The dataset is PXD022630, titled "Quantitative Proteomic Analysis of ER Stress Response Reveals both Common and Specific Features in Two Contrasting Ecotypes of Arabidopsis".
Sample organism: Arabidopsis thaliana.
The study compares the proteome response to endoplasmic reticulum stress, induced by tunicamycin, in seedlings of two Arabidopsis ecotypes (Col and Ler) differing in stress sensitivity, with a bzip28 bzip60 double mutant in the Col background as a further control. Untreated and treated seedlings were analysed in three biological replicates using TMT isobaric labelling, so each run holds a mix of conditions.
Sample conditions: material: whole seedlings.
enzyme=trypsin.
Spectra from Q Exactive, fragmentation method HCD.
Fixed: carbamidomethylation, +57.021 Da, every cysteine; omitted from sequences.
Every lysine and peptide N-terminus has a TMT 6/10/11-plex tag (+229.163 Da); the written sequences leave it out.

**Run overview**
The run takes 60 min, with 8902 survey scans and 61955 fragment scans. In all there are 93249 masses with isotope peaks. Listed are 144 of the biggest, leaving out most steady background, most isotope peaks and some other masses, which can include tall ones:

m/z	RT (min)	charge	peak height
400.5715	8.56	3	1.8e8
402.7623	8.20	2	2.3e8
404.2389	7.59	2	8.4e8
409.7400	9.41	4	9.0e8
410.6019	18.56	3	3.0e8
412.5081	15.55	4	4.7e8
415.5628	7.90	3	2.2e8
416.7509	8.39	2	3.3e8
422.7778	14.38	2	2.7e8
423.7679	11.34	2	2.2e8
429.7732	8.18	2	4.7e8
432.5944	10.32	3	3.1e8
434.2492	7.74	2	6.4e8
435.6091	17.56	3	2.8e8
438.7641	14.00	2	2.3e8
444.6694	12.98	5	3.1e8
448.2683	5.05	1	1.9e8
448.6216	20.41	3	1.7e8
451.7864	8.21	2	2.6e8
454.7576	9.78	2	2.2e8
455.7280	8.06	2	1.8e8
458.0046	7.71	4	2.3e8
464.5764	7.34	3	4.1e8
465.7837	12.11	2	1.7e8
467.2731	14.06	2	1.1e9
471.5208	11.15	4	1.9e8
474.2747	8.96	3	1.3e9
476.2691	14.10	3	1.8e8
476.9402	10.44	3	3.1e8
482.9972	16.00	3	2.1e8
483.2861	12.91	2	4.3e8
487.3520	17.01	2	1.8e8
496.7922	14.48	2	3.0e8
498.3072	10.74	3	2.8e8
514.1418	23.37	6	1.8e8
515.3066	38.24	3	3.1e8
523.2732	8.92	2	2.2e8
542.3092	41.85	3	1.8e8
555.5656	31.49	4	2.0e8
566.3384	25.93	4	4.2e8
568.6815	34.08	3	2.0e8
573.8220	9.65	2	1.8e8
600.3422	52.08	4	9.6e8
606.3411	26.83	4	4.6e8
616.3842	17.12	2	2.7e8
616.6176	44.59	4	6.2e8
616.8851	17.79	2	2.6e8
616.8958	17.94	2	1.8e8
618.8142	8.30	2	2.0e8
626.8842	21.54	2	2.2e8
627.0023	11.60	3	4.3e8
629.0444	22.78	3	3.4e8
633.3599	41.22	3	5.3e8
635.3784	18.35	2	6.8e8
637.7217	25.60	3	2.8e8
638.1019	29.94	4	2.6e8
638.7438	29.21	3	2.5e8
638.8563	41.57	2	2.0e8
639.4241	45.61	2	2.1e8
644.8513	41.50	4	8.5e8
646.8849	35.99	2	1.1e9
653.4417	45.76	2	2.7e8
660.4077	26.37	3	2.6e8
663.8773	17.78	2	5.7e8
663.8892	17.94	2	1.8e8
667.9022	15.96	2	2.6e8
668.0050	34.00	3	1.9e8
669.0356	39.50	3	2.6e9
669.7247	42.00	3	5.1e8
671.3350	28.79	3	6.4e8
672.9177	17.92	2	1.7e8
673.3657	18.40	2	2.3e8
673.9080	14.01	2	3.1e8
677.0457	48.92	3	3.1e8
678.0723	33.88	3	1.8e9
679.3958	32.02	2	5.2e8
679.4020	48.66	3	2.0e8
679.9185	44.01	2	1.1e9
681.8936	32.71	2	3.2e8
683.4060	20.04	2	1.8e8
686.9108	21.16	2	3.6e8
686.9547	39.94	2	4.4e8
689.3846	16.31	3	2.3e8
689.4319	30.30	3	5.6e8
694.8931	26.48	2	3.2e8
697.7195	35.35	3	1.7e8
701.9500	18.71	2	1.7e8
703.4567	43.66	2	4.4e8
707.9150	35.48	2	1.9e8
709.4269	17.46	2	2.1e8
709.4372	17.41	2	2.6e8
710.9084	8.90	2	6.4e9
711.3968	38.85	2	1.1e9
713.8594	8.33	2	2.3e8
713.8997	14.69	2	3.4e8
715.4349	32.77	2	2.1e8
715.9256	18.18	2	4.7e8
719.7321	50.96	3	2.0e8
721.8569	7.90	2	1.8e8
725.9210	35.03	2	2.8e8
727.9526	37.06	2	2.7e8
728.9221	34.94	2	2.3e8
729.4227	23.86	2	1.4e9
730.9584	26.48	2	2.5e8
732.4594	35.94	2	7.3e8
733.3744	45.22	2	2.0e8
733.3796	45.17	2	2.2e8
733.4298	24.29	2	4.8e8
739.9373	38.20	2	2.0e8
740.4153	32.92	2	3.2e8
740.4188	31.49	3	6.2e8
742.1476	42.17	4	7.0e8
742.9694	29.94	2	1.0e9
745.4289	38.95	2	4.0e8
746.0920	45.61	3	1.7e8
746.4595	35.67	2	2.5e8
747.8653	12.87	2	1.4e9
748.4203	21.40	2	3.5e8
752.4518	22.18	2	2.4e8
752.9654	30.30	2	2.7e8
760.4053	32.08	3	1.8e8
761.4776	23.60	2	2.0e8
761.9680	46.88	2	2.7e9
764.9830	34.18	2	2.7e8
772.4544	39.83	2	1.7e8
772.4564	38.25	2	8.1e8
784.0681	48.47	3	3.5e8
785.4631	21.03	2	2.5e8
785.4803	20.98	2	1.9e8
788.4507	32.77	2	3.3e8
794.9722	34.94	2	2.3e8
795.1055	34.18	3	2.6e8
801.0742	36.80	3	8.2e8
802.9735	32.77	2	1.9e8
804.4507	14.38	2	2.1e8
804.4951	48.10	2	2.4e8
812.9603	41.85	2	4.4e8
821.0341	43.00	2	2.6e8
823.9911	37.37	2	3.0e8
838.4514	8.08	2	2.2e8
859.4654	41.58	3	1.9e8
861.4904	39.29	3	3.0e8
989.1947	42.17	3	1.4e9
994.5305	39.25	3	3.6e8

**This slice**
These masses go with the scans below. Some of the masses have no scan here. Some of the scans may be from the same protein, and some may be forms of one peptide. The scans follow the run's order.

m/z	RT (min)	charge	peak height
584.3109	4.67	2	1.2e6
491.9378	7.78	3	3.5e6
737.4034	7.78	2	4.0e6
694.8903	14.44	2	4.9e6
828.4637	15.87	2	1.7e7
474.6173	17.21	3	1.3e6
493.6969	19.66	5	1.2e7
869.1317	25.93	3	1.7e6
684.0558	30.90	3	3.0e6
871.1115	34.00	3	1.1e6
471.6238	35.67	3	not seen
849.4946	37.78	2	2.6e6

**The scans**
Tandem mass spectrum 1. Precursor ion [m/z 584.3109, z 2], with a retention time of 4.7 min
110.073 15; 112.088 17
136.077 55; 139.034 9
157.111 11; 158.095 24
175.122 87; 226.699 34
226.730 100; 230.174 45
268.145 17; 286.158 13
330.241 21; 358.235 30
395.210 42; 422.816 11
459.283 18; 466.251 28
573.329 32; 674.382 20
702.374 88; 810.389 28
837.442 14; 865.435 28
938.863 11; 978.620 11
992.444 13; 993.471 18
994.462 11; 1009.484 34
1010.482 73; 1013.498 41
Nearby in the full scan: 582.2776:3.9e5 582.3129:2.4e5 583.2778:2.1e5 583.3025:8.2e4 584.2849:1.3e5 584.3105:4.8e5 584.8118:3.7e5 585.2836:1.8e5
First choice: QTNEYQR, 99%
Annotation: 112.09 [immonium R-NH3], 136.08 [immonium Y], 157.11 [y1-H2O], 158.10 [y1-NH3], 175.12 [y1], 230.17 [intact tag], 286.16 [y2-NH3], 330.24 [a1], 358.24 [b1], 459.28 [b2], 466.25 [y3], 573.33 [b3], 674.38 [a4], 702.37 [b4], 810.39 [y6], 837.44 [a5], 865.44 [b5]

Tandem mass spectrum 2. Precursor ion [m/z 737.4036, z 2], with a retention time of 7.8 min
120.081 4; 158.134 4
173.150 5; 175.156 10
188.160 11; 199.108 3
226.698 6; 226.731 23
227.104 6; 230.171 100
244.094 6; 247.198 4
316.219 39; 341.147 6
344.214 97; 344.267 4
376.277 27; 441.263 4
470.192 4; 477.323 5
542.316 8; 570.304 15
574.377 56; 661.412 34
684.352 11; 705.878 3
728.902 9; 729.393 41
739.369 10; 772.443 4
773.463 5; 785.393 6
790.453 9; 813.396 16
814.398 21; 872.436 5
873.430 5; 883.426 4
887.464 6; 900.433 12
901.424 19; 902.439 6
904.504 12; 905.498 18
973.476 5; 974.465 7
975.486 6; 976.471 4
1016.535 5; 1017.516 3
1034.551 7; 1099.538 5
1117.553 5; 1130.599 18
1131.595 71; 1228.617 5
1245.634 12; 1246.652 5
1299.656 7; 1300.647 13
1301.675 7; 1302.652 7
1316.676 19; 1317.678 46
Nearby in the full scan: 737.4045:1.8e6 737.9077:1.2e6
First choice: NPENESPTK, 90%
Annotation: 199.11 [internal PT], 227.10 [internal PE], 230.17 [intact tag], 244.09 [internal EN], 316.22 [a1], 341.15 [internal PEN], 344.21 [b1], 376.28 [y1], 441.26 [b2], 470.19 [internal PENE], 477.32 [y2], 542.32 [a3], 570.30 [b3], 574.38 [y3], 661.41 [y4], 684.35 [b4], 728.90 [precursor-NH3^2], 772.44 [y5-H2O], 785.39 [a5], 790.45 [y5], 813.40 [b5], 872.44 [a6], 873.43 [a6 iso1], 887.46 [y6-NH3], 900.43 [b6], 904.50 [y6], 1130.60 [y8]

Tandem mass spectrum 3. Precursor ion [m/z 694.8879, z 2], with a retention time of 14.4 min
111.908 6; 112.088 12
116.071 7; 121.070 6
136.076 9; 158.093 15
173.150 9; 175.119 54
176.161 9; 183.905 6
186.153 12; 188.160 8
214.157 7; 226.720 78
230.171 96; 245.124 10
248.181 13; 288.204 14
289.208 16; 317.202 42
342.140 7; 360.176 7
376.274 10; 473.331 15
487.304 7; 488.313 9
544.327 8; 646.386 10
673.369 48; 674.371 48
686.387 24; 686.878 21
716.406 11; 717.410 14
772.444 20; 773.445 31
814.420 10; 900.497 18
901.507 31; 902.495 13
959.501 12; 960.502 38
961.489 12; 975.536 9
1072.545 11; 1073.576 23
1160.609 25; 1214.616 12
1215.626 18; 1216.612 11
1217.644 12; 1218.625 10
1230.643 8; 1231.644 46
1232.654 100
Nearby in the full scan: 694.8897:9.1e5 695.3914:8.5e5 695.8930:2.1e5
First choice: SLGGEVQLNSR, 90%
Annotation: 112.09 [immonium R-NH3], 158.09 [y1-NH3], 175.12 [y1], 230.17 [intact tag], 245.12 [y2-NH3], 289.21 [a1], 317.20 [b1], 487.30 [b3], 544.33 [b4], 673.37 [b5], 686.39 [precursor-NH3^2], 686.88 [precursor-NH3^2 iso1], 716.41 [y6], 772.44 [b6], 900.50 [b7], 902.50 [y8], 959.50 [y9], 1072.55 [y10]

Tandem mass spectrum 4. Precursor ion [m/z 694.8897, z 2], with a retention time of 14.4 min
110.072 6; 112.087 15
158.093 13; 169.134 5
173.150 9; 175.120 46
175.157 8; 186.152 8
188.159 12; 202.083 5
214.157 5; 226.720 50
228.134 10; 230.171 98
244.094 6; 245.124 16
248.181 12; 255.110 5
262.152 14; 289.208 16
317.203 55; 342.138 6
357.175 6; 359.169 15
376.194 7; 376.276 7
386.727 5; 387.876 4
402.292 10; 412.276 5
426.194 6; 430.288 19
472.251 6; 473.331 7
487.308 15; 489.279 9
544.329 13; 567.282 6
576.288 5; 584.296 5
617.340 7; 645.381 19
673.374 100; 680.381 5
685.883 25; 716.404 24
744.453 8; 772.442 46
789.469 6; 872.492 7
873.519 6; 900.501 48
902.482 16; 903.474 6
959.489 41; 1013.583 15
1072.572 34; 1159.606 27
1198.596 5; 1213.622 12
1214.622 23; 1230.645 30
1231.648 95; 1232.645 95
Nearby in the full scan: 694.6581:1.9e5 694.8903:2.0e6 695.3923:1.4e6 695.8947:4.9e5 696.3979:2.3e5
The same precursor as scan 3 and at about the same time. The peaks in common include scan 3's b4, b5, b6, b7, y1, y6, y8 and y9.
First choice: SLGGEVQLNSR, 90%
Annotation: 112.09 [immonium R-NH3], 158.09 [y1-NH3], 175.12 [y1], 202.08 [internal NS], 228.13 [internal VQ], 230.17 [intact tag], 244.09 [internal GGE], 245.12 [y2-NH3], 262.15 [y2], 289.21 [a1], 317.20 [b1], 357.18 [internal EVQ], 359.17 [y3-NH3], 376.19 [y3], 402.29 [a2], 412.28 [b2-H2O], 430.29 [b2], 472.25 [y4-NH3], 487.31 [b3], 489.28 [y4], 544.33 [b4], 617.34 [y5], 645.38 [a5], 673.37 [b5], 685.88 [precursor-H2O^2], 716.40 [y6], 744.45 [a6], 772.44 [b6], 900.50 [b7], 902.48 [y8], 903.47 [y8 iso1], 959.49 [y9], 1013.58 [b8], 1072.57 [y10]

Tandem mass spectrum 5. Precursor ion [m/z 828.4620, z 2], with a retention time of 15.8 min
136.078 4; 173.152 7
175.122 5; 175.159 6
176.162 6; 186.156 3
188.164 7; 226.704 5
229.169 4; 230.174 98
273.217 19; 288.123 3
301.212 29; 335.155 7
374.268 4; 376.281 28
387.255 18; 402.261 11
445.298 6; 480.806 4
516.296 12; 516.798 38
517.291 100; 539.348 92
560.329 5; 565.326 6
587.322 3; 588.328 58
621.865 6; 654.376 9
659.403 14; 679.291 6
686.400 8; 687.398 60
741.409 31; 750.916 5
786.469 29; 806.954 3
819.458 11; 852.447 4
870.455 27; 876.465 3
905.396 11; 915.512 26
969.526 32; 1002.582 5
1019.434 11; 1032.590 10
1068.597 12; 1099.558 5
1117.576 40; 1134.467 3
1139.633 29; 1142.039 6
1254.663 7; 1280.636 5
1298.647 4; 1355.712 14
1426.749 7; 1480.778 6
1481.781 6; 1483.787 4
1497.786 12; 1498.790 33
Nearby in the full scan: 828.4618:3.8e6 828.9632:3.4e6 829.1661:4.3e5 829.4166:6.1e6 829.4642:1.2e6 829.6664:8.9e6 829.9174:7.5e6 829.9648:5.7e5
First choice: ATDAVVESDYK, 99%
Annotation: 136.08 [immonium Y], 230.17 [intact tag], 273.22 [a1], 288.12 [internal TDA], 301.21 [b1], 374.27 [a2], 376.28 [y1], 402.26 [b2], 517.29 [b3], 539.35 [y2], 560.33 [a4], 588.33 [b4], 654.38 [y3], 659.40 [a5], 687.40 [b5], 741.41 [y4], 786.47 [b6], 819.46 [precursor-H2O^2], 852.45 [y5-H2O], 870.46 [y5], 915.51 [b7], 969.53 [y6], 1068.60 [y7], 1099.56 [b9-H2O], 1117.58 [b9], 1139.63 [y8], 1254.66 [y9], 1280.64 [b10], 1355.71 [y10]

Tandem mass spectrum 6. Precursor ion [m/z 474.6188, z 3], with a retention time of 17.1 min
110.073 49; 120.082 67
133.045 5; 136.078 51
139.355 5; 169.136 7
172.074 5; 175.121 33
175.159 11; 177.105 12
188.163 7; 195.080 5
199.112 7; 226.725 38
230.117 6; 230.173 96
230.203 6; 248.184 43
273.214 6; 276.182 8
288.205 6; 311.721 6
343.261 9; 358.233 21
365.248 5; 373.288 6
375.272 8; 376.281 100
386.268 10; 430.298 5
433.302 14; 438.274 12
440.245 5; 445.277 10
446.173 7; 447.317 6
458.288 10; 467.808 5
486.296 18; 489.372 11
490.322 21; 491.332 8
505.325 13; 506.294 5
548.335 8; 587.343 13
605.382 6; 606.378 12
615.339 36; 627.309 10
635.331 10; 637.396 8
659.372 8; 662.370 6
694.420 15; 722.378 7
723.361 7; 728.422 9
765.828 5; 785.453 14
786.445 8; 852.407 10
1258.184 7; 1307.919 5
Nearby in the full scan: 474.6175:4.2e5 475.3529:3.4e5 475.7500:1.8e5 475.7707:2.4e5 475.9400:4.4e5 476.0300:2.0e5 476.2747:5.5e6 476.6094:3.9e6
First choice: QQELGFNK, 95%
Annotation: 120.08 [immonium F], 230.17 [intact tag], 358.23 [b1], 376.28 [y1], 486.30 [b2], 490.32 [y2], 491.33 [y2 iso1], 587.34 [a3], 615.34 [b3], 637.40 [y3], 694.42 [y4], 728.42 [b4], 785.45 [b5], 786.45 [b5 iso1]

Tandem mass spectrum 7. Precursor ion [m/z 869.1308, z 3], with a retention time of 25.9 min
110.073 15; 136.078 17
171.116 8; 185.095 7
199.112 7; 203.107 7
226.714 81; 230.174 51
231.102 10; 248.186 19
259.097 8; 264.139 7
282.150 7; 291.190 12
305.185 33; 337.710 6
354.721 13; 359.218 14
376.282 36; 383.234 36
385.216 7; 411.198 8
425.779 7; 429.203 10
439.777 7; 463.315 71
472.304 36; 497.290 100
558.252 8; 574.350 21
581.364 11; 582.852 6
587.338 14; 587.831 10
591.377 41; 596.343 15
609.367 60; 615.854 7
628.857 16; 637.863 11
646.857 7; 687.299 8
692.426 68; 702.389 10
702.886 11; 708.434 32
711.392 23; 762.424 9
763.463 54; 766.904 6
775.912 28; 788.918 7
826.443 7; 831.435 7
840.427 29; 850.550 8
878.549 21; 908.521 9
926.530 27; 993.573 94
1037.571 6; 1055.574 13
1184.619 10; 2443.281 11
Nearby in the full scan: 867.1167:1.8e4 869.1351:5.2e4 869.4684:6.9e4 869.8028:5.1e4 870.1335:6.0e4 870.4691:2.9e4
First choice: ELHVGLDPTTEEEYATQSK, 99%
Annotation: 110.07 [immonium H], 136.08 [immonium Y], 171.12 [internal GL], 185.10 [internal TT-H2O], 199.11 [internal PT], 203.11 [internal TT], 230.17 [intact tag], 231.10 [internal TE], 259.10 [internal EE], 305.19 [b3^2], 337.71 [y4-H2O^2], 354.72 [b4^2], 359.22 [b1], 376.28 [y1], 383.23 [b5^2], 385.22 [internal VGLD], 429.20 [internal PTTE], 439.78 [b6^2], 463.32 [y2], 472.30 [b2], 497.29 [b7^2], 558.25 [internal PTTEE], 574.35 [y3-NH3], 581.36 [a3], 587.34 [b9-H2O^2], 587.83 [b9-H2O^2 iso1], 591.38 [y3], 596.34 [b9^2], 609.37 [b3], 637.86 [b10-H2O^2], 687.30 [internal PTTEEE], 692.43 [y4], 702.39 [b11-H2O^2], 702.89 [b11-H2O^2 iso1], 708.43 [b4], 711.39 [b11^2], 763.46 [y5], 766.90 [b12-H2O^2], 775.91 [b12^2], 831.44 [b13-H2O^2], 840.43 [b13^2], 850.55 [a6], 878.55 [b6], 908.52 [y6-H2O], 926.53 [y6], 993.57 [b7], 1037.57 [y7-H2O], 1055.57 [y7], 1184.62 [y8]

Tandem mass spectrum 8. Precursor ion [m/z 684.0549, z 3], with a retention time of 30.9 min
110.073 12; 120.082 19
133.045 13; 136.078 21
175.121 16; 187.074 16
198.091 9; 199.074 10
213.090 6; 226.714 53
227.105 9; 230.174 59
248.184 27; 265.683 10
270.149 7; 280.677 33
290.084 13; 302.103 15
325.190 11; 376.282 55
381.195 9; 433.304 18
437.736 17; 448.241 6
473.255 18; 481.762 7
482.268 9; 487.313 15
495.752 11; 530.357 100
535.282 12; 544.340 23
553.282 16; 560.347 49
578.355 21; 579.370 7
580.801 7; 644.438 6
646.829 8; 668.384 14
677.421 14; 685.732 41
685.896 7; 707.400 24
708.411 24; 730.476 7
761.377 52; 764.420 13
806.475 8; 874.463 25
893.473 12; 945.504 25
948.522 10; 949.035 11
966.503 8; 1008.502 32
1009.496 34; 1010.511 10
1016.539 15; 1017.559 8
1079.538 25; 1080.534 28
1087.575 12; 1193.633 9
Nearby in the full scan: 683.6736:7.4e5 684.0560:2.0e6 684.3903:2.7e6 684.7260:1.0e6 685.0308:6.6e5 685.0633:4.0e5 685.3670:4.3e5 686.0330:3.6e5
First choice: GSLGYGEDALQSLPGK, 99%
Annotation: 136.08 [immonium Y], 230.17 [intact tag], 265.68 [y3^2], 302.10 [internal GED], 376.28 [y1], 433.30 [y2], 487.31 [b3], 530.36 [y3], 544.34 [b4], 707.40 [b5], 730.48 [y5], 764.42 [b6], 893.47 [b7], 1008.50 [b8], 1009.50 [b8 iso1], 1010.51 [b8 iso2], 1079.54 [b9], 1080.53 [b9 iso1]

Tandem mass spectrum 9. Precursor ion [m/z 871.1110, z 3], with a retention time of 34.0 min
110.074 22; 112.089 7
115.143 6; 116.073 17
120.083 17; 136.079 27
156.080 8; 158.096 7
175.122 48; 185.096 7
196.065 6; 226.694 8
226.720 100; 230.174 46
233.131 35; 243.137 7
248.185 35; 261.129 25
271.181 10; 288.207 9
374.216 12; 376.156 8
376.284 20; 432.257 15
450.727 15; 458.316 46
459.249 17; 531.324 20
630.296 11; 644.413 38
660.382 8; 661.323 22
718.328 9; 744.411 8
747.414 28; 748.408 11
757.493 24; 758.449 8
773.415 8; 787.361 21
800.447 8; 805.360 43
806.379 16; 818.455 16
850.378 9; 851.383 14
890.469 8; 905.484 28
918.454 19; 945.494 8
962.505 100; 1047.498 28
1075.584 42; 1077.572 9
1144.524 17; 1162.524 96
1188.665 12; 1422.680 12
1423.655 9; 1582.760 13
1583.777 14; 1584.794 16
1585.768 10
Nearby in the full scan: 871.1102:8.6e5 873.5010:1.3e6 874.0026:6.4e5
First choice: NDSDGSLEDPYLIGSASSDGIIR at M+1, 99%
Annotation: 112.09 [immonium R-NH3], 136.08 [immonium Y], 158.10 [y1-NH3], 175.12 [y1], 230.17 [intact tag], 233.13 [internal PY-CO], 243.14 [internal LE], 261.13 [internal PY], 271.18 [y2-NH3], 288.21 [y2], 374.22 [y7^2], 376.16 [internal DPY], 458.32 [y4], 459.25 [b2], 660.38 [y6], 661.32 [b4], 718.33 [b5], 747.41 [y7], 748.41 [y7 iso1], 773.42 [y15-H2O^2], 787.36 [b6-H2O], 800.45 [y8-H2O], 805.36 [b6], 818.46 [y8], 890.47 [a7], 905.48 [y9], 918.45 [b7], 945.49 [y10-NH3], 962.51 [y10], 1047.50 [b8], 1075.58 [y11], 1144.52 [b9-H2O], 1162.52 [b9], 1188.67 [y12]

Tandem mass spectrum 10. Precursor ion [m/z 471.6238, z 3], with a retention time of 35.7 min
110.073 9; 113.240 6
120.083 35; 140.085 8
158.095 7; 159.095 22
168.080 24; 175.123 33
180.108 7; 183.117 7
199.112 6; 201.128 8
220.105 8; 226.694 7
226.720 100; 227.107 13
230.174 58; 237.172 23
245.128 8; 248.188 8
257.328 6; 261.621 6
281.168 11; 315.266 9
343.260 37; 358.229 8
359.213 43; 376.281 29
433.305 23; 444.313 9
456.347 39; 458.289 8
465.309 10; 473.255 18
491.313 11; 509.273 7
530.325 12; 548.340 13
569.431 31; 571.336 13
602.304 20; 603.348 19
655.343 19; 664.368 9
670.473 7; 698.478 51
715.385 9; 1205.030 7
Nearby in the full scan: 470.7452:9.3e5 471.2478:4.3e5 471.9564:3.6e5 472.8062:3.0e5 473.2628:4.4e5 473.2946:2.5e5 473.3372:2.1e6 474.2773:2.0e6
First choice: LLLELENPSR, 99%
Annotation: 158.10 [y1-NH3], 175.12 [y1], 180.11 [y3^2], 230.17 [intact tag], 245.13 [y2-NH3], 315.27 [a1], 343.26 [b1], 359.21 [y3], 456.35 [b2], 473.26 [y4], 569.43 [b3], 602.30 [y5], 670.47 [a4], 698.48 [b4], 715.39 [y6]

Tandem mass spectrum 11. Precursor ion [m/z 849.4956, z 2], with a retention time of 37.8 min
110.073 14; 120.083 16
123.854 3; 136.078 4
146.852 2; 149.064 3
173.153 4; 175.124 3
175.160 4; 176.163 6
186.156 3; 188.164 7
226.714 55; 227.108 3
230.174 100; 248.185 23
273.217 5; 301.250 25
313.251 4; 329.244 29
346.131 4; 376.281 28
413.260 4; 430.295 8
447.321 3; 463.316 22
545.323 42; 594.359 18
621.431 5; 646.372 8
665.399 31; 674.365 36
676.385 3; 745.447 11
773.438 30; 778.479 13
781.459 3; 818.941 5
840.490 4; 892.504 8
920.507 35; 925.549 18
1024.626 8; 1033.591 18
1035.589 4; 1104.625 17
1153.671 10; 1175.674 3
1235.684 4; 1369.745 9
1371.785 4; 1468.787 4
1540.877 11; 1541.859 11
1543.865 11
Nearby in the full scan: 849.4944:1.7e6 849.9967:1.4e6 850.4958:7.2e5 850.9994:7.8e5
First choice: VTDEVFIAMSK, 99%
Annotation: 120.08 [immonium F], 230.17 [intact tag], 301.25 [a1], 329.24 [b1], 346.13 [internal TDE], 376.28 [y1], 430.30 [b2], 463.32 [y2], 545.32 [b3], 594.36 [y3], 646.37 [a4], 665.40 [y4], 674.37 [b4], 745.45 [a5], 773.44 [b5], 778.48 [y5], 840.49 [precursor-H2O^2], 892.50 [a6], 920.51 [b6], 925.55 [y6], 1024.63 [y7], 1033.59 [b7], 1104.63 [b8], 1153.67 [y8], 1235.68 [b9], 1369.75 [y10]

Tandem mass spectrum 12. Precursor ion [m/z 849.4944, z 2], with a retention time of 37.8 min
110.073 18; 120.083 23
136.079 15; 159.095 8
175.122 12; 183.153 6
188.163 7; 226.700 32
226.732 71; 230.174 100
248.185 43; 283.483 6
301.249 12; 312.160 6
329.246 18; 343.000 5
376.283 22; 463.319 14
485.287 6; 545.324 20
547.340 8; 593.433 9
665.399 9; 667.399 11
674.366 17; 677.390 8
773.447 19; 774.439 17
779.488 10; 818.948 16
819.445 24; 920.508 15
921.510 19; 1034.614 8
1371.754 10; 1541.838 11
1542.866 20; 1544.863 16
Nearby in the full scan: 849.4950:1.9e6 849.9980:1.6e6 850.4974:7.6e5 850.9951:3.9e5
Same precursor as scan 11 and at about the same time. Shared peaks include scan 11's b1, b3, b4, b5, b6, y1, y2 and y4.
First choice: VTDEVFIAMSK, 99%
Annotation: 120.08 [immonium F], 230.17 [intact tag], 301.25 [a1], 329.25 [b1], 376.28 [y1], 463.32 [y2], 545.32 [b3], 665.40 [y4], 674.37 [b4], 773.45 [b5], 774.44 [b5 iso1], 920.51 [b6]

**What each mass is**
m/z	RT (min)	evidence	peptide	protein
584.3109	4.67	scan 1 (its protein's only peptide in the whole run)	QTNEYQR	GC4 (or a close relative) (rests on one peptide)
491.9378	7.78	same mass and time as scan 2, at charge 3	NPENESPTK	AARE
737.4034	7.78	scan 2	NPENESPTK	AARE
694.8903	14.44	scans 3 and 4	SLGGEVQLNSR	PDS
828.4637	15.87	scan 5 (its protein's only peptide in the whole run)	ATDAVVESDYK	FRO1 (rests on one peptide)
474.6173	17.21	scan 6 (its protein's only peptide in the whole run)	QQELGFNK	UGT84A2 (rests on one peptide)
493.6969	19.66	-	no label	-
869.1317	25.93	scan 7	ELHVGLDPTTEEEYATQSK	AARE
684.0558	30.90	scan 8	GSLGYGEDALQSLPGK	AARE
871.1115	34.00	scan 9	NDSDGSLEDPYLIGSASSDGIIR at M+1	Uncharacterized protein At1g65030 (Q8H177)
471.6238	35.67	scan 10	LLLELENPSR	Uncharacterized protein At1g65030 (Q8H177)
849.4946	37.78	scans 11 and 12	VTDEVFIAMSK	PDS

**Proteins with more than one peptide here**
- Scans 2, 7 and 8: 3 peptides of Acylamino-acid-releasing enzyme (AARE, Q84LM4). These scans cover residues 11-29, 116-124 and 570-585 of its 764 residues.
- Scans 3, 4, 11 and 12: 2 peptides of 15-cis-phytoene desaturase, chloroplastic/chromoplastic (PDS, Q07356). These scans cover residues 257-267 and 319-329 of its 566 residues.
- Scans 9 and 10: 2 peptides of Uncharacterized protein At1g65030 (At1g65030, Q8H177). These scans cover residues 204-213 and 267-289 of its 345 residues.